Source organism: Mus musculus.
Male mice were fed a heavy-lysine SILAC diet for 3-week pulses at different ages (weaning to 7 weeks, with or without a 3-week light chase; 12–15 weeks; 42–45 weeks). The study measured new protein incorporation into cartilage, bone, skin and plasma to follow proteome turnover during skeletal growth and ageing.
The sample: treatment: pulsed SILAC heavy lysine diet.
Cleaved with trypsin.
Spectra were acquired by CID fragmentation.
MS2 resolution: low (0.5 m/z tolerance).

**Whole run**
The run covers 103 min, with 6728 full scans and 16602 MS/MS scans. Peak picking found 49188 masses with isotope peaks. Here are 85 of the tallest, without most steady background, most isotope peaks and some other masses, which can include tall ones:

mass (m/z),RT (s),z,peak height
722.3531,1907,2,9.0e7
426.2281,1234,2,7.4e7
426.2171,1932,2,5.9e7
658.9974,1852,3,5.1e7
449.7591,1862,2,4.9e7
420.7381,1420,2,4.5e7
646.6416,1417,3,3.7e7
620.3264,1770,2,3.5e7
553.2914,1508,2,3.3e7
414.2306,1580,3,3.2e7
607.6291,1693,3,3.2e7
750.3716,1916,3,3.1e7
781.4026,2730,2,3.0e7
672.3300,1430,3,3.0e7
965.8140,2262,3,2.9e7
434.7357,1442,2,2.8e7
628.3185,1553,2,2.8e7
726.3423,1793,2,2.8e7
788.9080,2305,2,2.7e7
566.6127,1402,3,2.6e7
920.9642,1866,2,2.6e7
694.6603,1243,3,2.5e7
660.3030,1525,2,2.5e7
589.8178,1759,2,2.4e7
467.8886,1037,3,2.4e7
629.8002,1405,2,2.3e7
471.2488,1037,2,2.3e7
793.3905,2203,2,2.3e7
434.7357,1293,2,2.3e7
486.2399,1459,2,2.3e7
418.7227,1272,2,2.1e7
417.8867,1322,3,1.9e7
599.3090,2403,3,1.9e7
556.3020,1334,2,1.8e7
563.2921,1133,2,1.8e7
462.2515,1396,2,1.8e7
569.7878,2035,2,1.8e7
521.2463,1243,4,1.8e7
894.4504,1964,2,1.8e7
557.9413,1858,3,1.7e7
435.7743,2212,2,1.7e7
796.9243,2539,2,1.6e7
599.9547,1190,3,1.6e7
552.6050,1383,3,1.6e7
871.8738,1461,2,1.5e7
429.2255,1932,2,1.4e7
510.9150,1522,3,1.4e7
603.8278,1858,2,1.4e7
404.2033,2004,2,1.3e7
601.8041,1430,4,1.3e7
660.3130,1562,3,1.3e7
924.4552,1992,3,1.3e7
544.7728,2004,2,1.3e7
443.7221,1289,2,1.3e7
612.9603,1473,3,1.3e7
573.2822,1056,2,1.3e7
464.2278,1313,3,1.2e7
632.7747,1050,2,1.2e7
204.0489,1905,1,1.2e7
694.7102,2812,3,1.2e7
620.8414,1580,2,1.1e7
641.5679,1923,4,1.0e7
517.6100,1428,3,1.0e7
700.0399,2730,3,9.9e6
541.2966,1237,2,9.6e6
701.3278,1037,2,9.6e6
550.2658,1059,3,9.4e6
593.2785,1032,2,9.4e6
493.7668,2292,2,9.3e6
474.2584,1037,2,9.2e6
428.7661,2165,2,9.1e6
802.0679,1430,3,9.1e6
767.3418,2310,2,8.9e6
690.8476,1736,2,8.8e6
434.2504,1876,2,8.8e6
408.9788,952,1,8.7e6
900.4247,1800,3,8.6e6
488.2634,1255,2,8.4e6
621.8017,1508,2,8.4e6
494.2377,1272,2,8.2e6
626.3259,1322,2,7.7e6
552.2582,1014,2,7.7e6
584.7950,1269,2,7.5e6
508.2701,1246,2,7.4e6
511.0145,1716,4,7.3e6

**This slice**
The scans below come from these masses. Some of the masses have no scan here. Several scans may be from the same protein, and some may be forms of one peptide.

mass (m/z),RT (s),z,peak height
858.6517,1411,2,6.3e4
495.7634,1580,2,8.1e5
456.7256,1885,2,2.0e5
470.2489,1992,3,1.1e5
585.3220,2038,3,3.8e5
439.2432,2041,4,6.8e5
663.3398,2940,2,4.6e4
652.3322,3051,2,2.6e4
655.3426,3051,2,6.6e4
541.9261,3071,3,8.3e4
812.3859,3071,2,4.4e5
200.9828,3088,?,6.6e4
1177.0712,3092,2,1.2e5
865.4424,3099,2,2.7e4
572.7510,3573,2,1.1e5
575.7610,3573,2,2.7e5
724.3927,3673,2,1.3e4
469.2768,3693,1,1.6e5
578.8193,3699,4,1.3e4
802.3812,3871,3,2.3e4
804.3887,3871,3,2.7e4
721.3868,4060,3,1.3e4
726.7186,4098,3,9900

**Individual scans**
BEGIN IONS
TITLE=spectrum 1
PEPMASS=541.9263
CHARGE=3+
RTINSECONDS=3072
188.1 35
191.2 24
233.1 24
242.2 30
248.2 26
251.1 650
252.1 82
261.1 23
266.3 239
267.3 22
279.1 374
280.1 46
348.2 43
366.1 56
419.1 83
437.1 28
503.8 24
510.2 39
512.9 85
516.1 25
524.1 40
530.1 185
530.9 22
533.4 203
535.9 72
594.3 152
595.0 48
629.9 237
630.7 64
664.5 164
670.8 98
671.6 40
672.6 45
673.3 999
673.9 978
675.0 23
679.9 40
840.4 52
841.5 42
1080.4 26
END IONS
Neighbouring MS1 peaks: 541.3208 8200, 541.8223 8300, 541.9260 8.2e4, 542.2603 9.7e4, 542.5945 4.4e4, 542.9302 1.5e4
Leading candidate: DYSAYYHTIEDLK[Label:13C(6)]
P(correct): 99%
Protein: Keratin, type I cytoskeletal 17 (Krt17, Q9QWL7) (or a close relative)
Peaks accounted for:
191.2  y3++
248.2  y2-H2O
251.1  a2
261.1  b2-H2O
266.3  y2
279.1  b2
348.2  b3-H2O
366.1  b3
419.1  b4-H2O
437.1  b4
510.2  y4
512.9  y8++
535.9  precursor-H2O+++
594.3  y9++
629.9  y10++
664.5  y11-H2O++
670.8  b11-H2O++
673.3  y11++
679.9  b11++

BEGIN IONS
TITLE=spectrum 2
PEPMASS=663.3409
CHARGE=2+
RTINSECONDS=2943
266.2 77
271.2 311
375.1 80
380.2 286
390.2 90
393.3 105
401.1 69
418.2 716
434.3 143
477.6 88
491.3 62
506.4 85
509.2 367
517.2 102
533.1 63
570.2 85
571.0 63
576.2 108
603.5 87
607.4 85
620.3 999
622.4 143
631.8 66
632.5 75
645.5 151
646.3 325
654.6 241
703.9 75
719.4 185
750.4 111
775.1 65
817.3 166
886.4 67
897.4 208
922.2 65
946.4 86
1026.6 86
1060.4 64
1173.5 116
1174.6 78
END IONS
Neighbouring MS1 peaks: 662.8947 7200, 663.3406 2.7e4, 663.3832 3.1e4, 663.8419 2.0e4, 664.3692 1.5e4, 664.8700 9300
Leading candidate: ADLEM[Oxidation]QIENLK[Label:13C(6)]
P(correct): 99%
Protein: Keratin, type I cytoskeletal 17 (Krt17, Q9QWL7) (or a close relative)
Peaks accounted for:
266.2  y2
380.2  y3
401.1  a4
491.3  y4-H2O
509.2  y4
570.2  y9++
576.2  b5
622.4  y5
750.4  y6
817.3  b7
897.4  y7
946.4  b8
1026.6  y8
1060.4  b9
1173.5  b10
1174.6  b10 isotope

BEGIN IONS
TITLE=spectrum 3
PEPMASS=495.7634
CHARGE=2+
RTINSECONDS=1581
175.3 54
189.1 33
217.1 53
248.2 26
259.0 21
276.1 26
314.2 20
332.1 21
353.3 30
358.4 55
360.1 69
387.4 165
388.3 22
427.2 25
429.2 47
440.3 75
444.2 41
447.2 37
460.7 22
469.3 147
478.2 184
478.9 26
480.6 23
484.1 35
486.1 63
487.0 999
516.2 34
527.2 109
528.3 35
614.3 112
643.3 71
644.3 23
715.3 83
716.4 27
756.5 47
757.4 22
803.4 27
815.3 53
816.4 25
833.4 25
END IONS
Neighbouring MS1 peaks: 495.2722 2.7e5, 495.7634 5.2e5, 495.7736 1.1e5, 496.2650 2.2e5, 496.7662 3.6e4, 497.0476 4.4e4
Leading candidate: QFTSSSSIK[Label:13C(6)]
P(correct): 99%
Protein: Keratin, type I cytoskeletal 17 (Krt17, Q9QWL7) (or a close relative)
Peaks accounted for:
259.0  b2-NH3
276.1  b2
353.3  y3
360.1  b3-NH3
440.3  y4
447.2  b4-NH3
487.0  precursor-H2O++
527.2  y5
528.3  y5 isotope
614.3  y6
715.3  y7
716.4  y7 isotope

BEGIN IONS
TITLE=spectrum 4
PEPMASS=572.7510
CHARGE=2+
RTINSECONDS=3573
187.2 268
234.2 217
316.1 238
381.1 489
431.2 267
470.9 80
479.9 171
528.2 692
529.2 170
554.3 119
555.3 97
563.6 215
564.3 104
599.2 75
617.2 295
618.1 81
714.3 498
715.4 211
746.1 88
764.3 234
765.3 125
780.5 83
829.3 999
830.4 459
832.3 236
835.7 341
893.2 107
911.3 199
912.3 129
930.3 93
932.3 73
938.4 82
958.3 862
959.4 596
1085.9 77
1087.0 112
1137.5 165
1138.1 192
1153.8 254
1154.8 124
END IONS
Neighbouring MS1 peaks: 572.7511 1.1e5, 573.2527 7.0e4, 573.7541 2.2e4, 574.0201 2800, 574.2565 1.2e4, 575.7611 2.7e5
Leading candidate: DAEDWFFSK
P(correct): 99%
Protein: Keratin, type I cytoskeletal 17 (Krt17, Q9QWL7) (or a close relative)
Peaks accounted for:
187.2  b2
234.2  y2
316.1  b3
381.1  y3
431.2  b4
479.9  y7++
528.2  y4
529.2  y4 isotope
563.6  precursor-H2O++
599.2  b5-H2O
617.2  b5
618.1  b5 isotope
714.3  y5
715.4  y5 isotope
764.3  b6
765.3  b6 isotope
829.3  y6
830.4  y6 isotope
893.2  b7-H2O
911.3  b7
912.3  b7 isotope
958.3  y7
959.4  y7 isotope

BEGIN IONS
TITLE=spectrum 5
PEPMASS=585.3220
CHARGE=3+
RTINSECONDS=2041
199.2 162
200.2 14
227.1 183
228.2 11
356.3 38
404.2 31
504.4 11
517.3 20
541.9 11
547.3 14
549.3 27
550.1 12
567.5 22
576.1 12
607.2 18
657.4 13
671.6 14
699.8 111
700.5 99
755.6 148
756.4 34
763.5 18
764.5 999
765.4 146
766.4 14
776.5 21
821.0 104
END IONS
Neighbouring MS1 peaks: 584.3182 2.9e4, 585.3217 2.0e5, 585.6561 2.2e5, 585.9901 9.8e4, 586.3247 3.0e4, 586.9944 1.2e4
Leading candidate: LLEGEDAHLTQYK[Label:13C(6)]PK[Label:13C(6)]
P(correct): 99%
Protein: Keratin, type I cytoskeletal 17 (Krt17, Q9QWL7) (or a close relative)
Peaks accounted for:
199.2  a2
227.1  b2
356.3  b3
549.3  y9++
699.8  y12++
755.6  y13-H2O++
764.5  y13++
776.5  y6
821.0  y14++

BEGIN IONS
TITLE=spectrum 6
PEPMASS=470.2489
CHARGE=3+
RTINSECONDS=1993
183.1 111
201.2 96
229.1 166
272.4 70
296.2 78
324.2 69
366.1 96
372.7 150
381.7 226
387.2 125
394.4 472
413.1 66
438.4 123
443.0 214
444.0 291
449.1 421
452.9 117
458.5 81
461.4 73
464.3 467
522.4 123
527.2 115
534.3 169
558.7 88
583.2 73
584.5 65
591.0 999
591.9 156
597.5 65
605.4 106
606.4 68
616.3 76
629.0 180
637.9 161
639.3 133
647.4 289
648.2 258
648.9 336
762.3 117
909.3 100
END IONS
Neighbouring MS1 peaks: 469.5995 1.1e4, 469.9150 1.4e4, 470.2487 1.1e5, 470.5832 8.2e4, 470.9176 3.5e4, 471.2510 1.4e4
Leading candidate: LDHK[Label:13C(6)]FDLM[Oxidation]YAK[Label:13C(6)]
P(correct): 99%
Protein: Tubulin alpha-1A chain (Tuba1a, P68369) (or a close relative)
Peaks accounted for:
201.2  a2
229.1  b2
366.1  b3
372.7  b6-H2O++ or y6-H2O++
381.7  y6++ or b6++
387.2  y3
394.4  y9+++
438.4  b7++
464.3  precursor-H2O+++
522.4  y8++
534.3  y4
591.0  y9++
629.0  b10++
639.3  y10-H2O++
647.4  y5 or b5
762.3  y6 or b6
909.3  y7

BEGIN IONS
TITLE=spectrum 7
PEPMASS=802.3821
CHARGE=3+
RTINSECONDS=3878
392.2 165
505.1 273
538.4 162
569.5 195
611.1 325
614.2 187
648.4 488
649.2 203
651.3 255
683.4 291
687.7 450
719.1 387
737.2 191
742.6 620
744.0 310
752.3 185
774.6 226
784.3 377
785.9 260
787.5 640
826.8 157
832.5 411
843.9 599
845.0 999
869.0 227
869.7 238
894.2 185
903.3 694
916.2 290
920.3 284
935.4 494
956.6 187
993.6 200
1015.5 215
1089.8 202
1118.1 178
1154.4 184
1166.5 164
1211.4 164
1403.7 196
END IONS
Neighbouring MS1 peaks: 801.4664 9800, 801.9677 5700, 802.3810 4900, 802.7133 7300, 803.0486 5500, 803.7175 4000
Leading candidate: IDFEDVIAEPEGTHSFDGIWK
P(correct): 90%
Protein: Caveolin-1 (Cav1, P49817)
Peaks accounted for:
505.1  b4
687.7  y12++
719.1  b6
752.3  y13++
787.5  y14++
832.5  b7
843.9  y15++
894.2  b16++
903.3  b8
1015.5  y18++

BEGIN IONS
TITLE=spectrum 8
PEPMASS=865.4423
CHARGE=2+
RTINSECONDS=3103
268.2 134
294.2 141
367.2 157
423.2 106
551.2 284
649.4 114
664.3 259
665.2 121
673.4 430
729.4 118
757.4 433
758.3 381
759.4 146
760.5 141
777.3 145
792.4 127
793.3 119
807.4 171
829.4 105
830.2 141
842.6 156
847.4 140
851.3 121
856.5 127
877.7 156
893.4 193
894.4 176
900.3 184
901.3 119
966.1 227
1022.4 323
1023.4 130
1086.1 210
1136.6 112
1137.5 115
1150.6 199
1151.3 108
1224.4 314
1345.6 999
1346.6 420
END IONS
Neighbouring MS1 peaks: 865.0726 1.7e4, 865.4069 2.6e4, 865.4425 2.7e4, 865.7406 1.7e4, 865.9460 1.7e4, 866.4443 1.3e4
Leading candidate: ALTVPELTQQM[Oxidation]FDSK[Label:13C(6)]
P(correct): 75%
Protein: Tubulin beta-2A chain (Tubb2a, Q7TMM9) (or a close relative), if the peptide is right
Peaks accounted for:
268.2  b3-H2O
367.2  b4-H2O
649.4  y5
673.4  y11++
777.3  y6
807.4  b8-H2O
830.2  y14++
856.5  precursor-H2O++
1345.6  y11
1346.6  y11 isotope

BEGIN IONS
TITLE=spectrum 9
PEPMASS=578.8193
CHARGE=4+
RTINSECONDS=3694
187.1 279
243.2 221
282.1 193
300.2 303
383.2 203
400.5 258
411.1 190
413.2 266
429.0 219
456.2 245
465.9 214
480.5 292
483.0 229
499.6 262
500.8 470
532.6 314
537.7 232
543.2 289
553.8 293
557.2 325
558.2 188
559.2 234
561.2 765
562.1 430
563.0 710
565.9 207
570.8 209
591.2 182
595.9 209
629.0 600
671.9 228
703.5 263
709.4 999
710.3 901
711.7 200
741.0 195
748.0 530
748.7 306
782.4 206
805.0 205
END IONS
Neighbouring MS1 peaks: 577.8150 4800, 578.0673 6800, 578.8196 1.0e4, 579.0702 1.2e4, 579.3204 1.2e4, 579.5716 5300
Leading candidate: ADLEM[Oxidation]QIENLK[Label:13C(6)]EELAYLK[Label:13C(6)]K[Label:13C(6)]
P(correct): 99%
Protein: Keratin, type I cytoskeletal 17 (Krt17, Q9QWL7) (or a close relative)
Peaks accounted for:
187.1  b2
282.1  b3-H2O or y4++
300.2  b3
400.5  y3
499.6  y12+++
570.8  y9++
629.0  y15+++
671.9  y16+++
748.7  y12++
805.0  y13++

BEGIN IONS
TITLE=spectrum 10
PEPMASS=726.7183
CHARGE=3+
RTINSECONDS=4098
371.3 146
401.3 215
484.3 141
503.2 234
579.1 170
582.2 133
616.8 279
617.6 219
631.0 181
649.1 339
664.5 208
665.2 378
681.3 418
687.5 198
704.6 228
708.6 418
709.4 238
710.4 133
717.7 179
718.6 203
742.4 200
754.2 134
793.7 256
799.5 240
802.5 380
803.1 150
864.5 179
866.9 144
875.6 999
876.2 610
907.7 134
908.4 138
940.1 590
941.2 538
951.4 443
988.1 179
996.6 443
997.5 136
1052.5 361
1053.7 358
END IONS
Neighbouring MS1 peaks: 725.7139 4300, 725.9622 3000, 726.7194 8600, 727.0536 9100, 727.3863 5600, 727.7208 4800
Leading candidate: ADLEM[Oxidation]QIENLK[Label:13C(6)]EELAYLK[Label:13C(6)]
P(correct): 99%
Protein: Keratin, type I cytoskeletal 17 (Krt17, Q9QWL7) (or a close relative)
Peaks accounted for:
616.8  y10++
681.3  y11++
742.4  y6
799.5  b7-H2O
875.6  y14++ or b15++
940.1  y15++
996.6  y16++

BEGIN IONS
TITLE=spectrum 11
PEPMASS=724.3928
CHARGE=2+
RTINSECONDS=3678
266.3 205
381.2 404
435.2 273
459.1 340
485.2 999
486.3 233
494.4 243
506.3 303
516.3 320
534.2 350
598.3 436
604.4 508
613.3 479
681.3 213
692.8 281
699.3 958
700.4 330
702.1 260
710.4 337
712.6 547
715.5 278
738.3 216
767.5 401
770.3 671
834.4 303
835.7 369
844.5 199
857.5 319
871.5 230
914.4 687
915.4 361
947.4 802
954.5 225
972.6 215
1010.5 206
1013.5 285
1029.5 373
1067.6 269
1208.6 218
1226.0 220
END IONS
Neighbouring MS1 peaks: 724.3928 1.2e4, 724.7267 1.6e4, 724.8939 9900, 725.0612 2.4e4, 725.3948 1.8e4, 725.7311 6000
Leading candidate: SIYAVFGSEIDLK[Label:13C(6)]
P(correct): 99%
Protein: Platelet glycoprotein 4 (Cd36, Q08857)
Peaks accounted for:
266.3  y2
381.2  y3
435.2  b4
494.4  y4
516.3  b5-H2O
534.2  b5
681.3  b6
710.4  y6
715.5  precursor-H2O++
738.3  b7
767.5  y7
914.4  y8
915.4  y8 isotope
954.5  b9
1013.5  y9
1067.6  b10

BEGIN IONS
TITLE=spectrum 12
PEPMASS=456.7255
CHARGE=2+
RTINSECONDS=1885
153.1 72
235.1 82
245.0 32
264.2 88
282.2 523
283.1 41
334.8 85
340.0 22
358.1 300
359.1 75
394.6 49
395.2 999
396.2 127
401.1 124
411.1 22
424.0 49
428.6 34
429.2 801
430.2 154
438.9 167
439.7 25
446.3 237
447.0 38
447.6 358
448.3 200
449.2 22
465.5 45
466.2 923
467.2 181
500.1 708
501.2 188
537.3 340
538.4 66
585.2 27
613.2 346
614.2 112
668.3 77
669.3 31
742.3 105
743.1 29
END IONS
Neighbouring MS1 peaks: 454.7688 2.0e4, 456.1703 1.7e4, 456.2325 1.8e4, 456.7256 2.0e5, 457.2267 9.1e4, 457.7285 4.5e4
Leading candidate: EDMAALEK[Label:13C(6)]
P(correct): 99%
Protein: Tubulin alpha-1A chain (Tuba1a, P68369) (or a close relative)
Peaks accounted for:
153.1  y1
245.0  b2
264.2  y2-H2O
282.2  y2
334.8  y6++
358.1  b3-H2O
395.2  y3
396.2  y3 isotope
429.2  b4-H2O
430.2  b4-H2O isotope
447.0  b4
447.6  precursor-H2O++
466.2  y4
467.2  y4 isotope
500.1  b5-H2O
501.2  b5-H2O isotope
537.3  y5
538.4  y5 isotope
613.2  b6-H2O
614.2  b6-H2O isotope
668.3  y6
669.3  y6 isotope
742.3  b7-H2O
743.1  b7-H2O isotope

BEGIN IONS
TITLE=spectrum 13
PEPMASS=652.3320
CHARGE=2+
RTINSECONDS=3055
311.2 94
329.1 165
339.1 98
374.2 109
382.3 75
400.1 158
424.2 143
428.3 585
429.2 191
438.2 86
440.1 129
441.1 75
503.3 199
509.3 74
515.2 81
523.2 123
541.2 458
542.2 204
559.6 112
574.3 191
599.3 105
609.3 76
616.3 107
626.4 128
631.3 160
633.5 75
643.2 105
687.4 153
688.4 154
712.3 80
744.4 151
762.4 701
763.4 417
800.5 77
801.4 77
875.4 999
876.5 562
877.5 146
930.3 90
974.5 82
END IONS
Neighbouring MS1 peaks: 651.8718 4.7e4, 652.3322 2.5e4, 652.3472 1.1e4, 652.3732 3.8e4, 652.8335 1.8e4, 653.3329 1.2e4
Leading candidate: ADLEMQIENLK
P(correct): 99%
Protein: Keratin, type I cytoskeletal 17 (Krt17, Q9QWL7) (or a close relative)
Peaks accounted for:
374.2  y3
429.2  b4
438.2  y7++
503.3  y4
616.3  y5
643.2  precursor-H2O++
688.4  b6
744.4  y6
801.4  b7
875.4  y7
876.5  y7 isotope
930.3  b8

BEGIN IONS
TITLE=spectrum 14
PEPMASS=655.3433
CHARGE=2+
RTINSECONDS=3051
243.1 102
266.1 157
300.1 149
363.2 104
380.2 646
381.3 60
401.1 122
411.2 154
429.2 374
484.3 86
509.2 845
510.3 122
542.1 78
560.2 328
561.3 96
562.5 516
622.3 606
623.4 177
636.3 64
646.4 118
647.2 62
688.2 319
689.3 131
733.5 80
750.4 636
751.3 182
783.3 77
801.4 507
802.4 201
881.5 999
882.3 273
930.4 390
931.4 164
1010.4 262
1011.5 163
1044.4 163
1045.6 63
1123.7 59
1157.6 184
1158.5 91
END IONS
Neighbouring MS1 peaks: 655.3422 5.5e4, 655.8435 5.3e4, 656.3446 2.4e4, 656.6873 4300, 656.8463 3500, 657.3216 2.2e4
Relative to scan 13, the neutral mass is about 6.02 Da heavier. Recurring here: scan 13's b4, b6, b7 and b8. Moved by the same mass: that scan's y3 to 380.2, y4 to 509.2, y5 to 622.3, y6 to 750.4, y7 to 881.5.
Leading candidate: ADLEMQIENLK[Label:13C(6)]
P(correct): 99%
Protein: Keratin, type I cytoskeletal 17 (Krt17, Q9QWL7) (or a close relative)
Peaks accounted for:
266.1  y2
300.1  b3
363.2  y3-NH3
380.2  y3
381.3  y3 isotope
401.1  a4
411.2  b4-H2O
429.2  b4
509.2  y4
510.3  y4 isotope
542.1  b5-H2O
560.2  b5
561.3  b5 isotope
562.5  y9++
622.3  y5
623.4  y5 isotope
646.4  precursor-H2O++
688.2  b6
689.3  b6 isotope
733.5  y6-NH3
750.4  y6
751.3  y6 isotope
783.3  b7-H2O
801.4  b7
802.4  b7 isotope
881.5  y7
882.3  y7 isotope
930.4  b8
931.4  b8 isotope
1010.4  y8
1011.5  y8 isotope
1044.4  b9
1045.6  b9 isotope
1123.7  y9
1157.6  b10
1158.5  b10 isotope

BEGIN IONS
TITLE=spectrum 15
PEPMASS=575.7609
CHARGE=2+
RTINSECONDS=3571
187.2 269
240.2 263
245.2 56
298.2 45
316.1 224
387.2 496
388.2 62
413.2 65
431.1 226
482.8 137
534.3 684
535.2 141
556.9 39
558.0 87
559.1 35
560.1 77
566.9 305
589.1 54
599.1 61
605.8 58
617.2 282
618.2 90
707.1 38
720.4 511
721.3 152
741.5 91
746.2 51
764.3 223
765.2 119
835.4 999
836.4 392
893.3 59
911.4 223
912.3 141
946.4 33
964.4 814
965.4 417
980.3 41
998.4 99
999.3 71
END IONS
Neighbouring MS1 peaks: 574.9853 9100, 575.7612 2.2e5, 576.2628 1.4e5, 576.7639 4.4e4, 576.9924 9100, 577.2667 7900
Compared with scan 4, this peptide measures about 6.02 Da heavier. Shared peaks include that scan's b2, b3, b4, b5, b6 and b7. Shifted by that mass: that scan's y2 to 240.2, y3 to 387.2, y4 to 534.3, y5 to 720.4, y6 to 835.4.
Leading candidate: DAEDWFFSK[Label:13C(6)]
P(correct): 99%
Protein: Keratin, type I cytoskeletal 17 (Krt17, Q9QWL7) (or a close relative)
Peaks accounted for:
187.2  b2
240.2  y2
298.2  b3-H2O
316.1  b3
387.2  y3
388.2  y3 isotope
413.2  b4-H2O
431.1  b4
482.8  y7++
534.3  y4
535.2  y4 isotope
566.9  precursor-H2O++
589.1  a5
599.1  b5-H2O
617.2  b5
618.2  b5 isotope
720.4  y5
721.3  y5 isotope
746.2  b6-H2O
764.3  b6
765.2  b6 isotope
835.4  y6
836.4  y6 isotope
893.3  b7-H2O
911.4  b7
912.3  b7 isotope
946.4  y7-H2O
964.4  y7
965.4  y7 isotope
980.3  b8-H2O
998.4  b8
999.3  b8 isotope

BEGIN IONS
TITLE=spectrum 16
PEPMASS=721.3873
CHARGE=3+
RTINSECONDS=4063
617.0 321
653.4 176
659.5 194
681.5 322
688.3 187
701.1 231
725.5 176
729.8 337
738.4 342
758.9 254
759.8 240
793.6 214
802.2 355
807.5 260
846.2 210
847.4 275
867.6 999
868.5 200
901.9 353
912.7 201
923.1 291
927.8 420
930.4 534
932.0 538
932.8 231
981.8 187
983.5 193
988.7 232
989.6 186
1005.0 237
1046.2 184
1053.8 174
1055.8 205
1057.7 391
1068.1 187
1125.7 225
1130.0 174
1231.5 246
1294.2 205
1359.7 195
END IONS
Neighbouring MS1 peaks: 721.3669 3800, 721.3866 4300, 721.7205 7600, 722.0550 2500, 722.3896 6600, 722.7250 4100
Relative to scan 10, this peptide measures about 15.99 Da lighter. Shared peaks include scan 10's y10++ and y11++. Shifted by that mass, divided by the ion's charge: scan 10's y15++ to 932.0.
Leading candidate: ADLEMQIENLK[Label:13C(6)]EELAYLK[Label:13C(6)]
P(correct): 90%
Protein: Keratin, type I cytoskeletal 17 (Krt17, Q9QWL7) (or a close relative)
Peaks accounted for:
617.0  y10++
659.5  y16+++
681.5  y11++
688.3  b6
725.5  y6-NH3
738.4  y12++
802.2  y13++
867.6  y14++ or b15++
923.1  y15-H2O++
930.4  b8
932.0  y15++
988.7  y16++ or y8-NH3
1046.2  y17++

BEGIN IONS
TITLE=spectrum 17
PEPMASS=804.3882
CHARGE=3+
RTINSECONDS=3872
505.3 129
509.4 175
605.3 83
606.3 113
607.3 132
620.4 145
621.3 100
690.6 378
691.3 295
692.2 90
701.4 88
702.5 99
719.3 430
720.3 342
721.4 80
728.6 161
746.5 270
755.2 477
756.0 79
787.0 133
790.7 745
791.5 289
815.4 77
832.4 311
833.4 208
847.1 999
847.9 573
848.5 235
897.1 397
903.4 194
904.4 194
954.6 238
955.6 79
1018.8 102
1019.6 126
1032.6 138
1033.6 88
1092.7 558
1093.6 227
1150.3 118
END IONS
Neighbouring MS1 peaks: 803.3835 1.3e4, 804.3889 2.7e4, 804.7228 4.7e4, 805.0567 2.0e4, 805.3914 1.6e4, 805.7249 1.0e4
Relative to scan 7, this peptide measures about 6.02 Da heavier. The peaks in common include scan 7's b4, b6, b7 and b8. Shifted by that mass, divided by the ion's charge: that scan's y12++ to 690.6, y13++ to 755.2, y14++ to 790.7, y15++ to 847.1, y18++ to 1018.8.
Leading candidate: IDFEDVIAEPEGTHSFDGIWK[Label:13C(6)]
P(correct): 90%
Protein: Caveolin-1 (Cav1, P49817)
Peaks accounted for:
505.3  b4
509.4  y4
606.3  y5-H2O
607.3  y5-NH3
620.4  b5
690.6  y12++
701.4  b6-H2O
719.3  b6
728.6  y19+++
755.2  y13++
790.7  y14++
815.4  b7-NH3
832.4  b7
833.4  b7 isotope
847.1  y15++
903.4  b8
1018.8  y18++
1032.6  b9
1033.6  b9 isotope

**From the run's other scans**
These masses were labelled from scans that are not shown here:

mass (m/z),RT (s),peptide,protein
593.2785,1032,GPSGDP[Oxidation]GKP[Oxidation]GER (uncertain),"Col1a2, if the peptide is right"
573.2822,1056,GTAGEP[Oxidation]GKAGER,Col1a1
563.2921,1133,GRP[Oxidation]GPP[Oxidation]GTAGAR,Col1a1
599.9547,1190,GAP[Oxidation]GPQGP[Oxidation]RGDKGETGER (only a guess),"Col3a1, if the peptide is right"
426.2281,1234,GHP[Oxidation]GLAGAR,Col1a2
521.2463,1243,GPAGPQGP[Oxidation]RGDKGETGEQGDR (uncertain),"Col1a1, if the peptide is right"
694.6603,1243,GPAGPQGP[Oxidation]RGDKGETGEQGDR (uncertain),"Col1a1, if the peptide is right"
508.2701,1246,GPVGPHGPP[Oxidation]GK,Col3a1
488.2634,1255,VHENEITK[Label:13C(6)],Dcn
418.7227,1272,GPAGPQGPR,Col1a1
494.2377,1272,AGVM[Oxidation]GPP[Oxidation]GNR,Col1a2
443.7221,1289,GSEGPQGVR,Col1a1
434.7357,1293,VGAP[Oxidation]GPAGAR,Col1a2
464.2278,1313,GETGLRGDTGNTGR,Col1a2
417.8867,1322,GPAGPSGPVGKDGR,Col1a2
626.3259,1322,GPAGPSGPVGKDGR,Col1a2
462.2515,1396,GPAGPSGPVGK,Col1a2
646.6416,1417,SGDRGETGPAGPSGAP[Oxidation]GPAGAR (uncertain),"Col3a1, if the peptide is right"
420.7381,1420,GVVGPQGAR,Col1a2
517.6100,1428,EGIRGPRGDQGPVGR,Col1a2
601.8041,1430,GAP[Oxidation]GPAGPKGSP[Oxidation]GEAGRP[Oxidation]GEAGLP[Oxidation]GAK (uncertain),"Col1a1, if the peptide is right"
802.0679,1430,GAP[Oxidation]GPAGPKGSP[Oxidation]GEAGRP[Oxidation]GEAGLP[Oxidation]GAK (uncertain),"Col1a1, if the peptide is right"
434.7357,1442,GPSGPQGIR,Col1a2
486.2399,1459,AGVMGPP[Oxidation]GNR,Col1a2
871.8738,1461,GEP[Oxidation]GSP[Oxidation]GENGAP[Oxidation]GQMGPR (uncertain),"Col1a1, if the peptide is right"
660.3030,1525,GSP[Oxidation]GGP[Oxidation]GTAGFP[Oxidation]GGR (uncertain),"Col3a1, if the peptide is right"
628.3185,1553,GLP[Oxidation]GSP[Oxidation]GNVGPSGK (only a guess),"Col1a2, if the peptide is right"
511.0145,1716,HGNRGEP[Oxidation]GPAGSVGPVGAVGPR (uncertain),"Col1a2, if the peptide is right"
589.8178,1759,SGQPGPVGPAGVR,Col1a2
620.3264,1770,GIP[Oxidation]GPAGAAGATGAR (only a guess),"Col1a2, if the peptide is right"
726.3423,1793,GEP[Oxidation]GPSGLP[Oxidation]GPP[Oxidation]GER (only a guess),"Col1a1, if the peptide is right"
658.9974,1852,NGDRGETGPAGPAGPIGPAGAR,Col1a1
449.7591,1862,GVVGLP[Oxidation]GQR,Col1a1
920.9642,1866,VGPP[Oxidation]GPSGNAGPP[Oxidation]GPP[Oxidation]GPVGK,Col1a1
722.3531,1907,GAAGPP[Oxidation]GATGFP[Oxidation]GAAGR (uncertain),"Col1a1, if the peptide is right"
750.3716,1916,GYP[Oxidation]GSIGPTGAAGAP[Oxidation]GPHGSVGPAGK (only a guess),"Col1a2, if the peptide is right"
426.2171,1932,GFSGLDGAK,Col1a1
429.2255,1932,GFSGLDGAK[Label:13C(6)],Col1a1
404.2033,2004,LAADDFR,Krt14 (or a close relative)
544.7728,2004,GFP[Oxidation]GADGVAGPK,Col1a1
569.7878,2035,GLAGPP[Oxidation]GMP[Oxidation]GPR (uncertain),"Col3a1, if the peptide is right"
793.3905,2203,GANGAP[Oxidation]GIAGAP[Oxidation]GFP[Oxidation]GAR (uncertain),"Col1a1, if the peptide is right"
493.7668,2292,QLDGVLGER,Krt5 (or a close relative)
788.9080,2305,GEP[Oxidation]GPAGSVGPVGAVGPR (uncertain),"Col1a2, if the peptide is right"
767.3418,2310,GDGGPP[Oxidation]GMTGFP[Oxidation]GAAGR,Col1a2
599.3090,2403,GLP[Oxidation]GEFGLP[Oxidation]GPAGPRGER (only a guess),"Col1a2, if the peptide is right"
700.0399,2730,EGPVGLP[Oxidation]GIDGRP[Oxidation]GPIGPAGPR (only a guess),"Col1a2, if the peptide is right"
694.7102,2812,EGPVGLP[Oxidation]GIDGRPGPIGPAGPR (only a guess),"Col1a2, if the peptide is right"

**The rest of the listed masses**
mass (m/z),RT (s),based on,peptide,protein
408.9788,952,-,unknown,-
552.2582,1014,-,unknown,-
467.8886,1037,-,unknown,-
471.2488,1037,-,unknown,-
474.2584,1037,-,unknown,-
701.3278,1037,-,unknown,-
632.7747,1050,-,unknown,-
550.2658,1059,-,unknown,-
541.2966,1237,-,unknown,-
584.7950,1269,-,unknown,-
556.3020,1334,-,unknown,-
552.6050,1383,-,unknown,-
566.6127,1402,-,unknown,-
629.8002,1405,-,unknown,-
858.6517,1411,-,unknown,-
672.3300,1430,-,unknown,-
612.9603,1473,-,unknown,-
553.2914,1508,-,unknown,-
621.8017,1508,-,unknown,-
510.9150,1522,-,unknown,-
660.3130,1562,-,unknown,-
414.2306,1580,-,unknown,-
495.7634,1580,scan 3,QFTSSSSIK[Label:13C(6)],Krt17 (or a close relative)
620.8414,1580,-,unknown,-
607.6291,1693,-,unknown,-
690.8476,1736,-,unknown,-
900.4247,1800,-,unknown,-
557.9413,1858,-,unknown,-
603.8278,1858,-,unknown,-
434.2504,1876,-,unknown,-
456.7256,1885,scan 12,EDMAALEK[Label:13C(6)],Tuba1a (or a close relative)
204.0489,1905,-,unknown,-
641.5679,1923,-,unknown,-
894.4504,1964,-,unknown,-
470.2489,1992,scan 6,LDHK[Label:13C(6)]FDLM[Oxidation]YAK[Label:13C(6)],Tuba1a (or a close relative)
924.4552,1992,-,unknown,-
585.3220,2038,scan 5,LLEGEDAHLTQYK[Label:13C(6)]PK[Label:13C(6)],Krt17 (or a close relative)
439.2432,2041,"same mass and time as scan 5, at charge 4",LLEGEDAHLTQYK[Label:13C(6)]PK[Label:13C(6)],Krt17 (or a close relative)
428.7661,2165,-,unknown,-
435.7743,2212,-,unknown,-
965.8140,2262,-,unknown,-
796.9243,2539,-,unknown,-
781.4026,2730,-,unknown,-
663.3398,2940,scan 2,ADLEM[Oxidation]QIENLK[Label:13C(6)],Krt17 (or a close relative)
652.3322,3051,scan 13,ADLEMQIENLK,Krt17 (or a close relative)
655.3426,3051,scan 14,ADLEMQIENLK[Label:13C(6)],Krt17 (or a close relative)
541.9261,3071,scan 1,DYSAYYHTIEDLK[Label:13C(6)],Krt17 (or a close relative)
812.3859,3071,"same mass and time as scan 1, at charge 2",DYSAYYHTIEDLK[Label:13C(6)],Krt17 (or a close relative)
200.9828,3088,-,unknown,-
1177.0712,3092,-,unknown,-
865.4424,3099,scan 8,ALTVPELTQQM[Oxidation]FDSK[Label:13C(6)] (uncertain),"Tubb2a (or a close relative), if the peptide is right"
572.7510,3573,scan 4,DAEDWFFSK,Krt17 (or a close relative)
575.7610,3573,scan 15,DAEDWFFSK[Label:13C(6)],Krt17 (or a close relative)
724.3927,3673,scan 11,SIYAVFGSEIDLK[Label:13C(6)],Cd36
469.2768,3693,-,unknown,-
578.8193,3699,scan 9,ADLEM[Oxidation]QIENLK[Label:13C(6)]EELAYLK[Label:13C(6)]K[Label:13C(6)],Krt17 (or a close relative)
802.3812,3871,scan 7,IDFEDVIAEPEGTHSFDGIWK,Cav1
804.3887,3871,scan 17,IDFEDVIAEPEGTHSFDGIWK[Label:13C(6)],Cav1
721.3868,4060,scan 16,ADLEMQIENLK[Label:13C(6)]EELAYLK[Label:13C(6)],Krt17 (or a close relative)
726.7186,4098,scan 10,ADLEM[Oxidation]QIENLK[Label:13C(6)]EELAYLK[Label:13C(6)],Krt17 (or a close relative)

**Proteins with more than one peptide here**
- Scans 1, 2, 3, 4, 5, 9, 10, 13, 14, 15 and 16: 7 peptides of Keratin, type I cytoskeletal 17 (Krt17, Q9QWL7). These scans cover residues 7-15, 130-142, 202-220, 270-278 and 387-401 of its 433 residues.
- Scans 6 and 12: 2 peptides of Tubulin alpha-1A chain (Tuba1a, P68369). These scans cover residues 391-401 and 423-430 of its 451 residues. Each could also come from a close relative.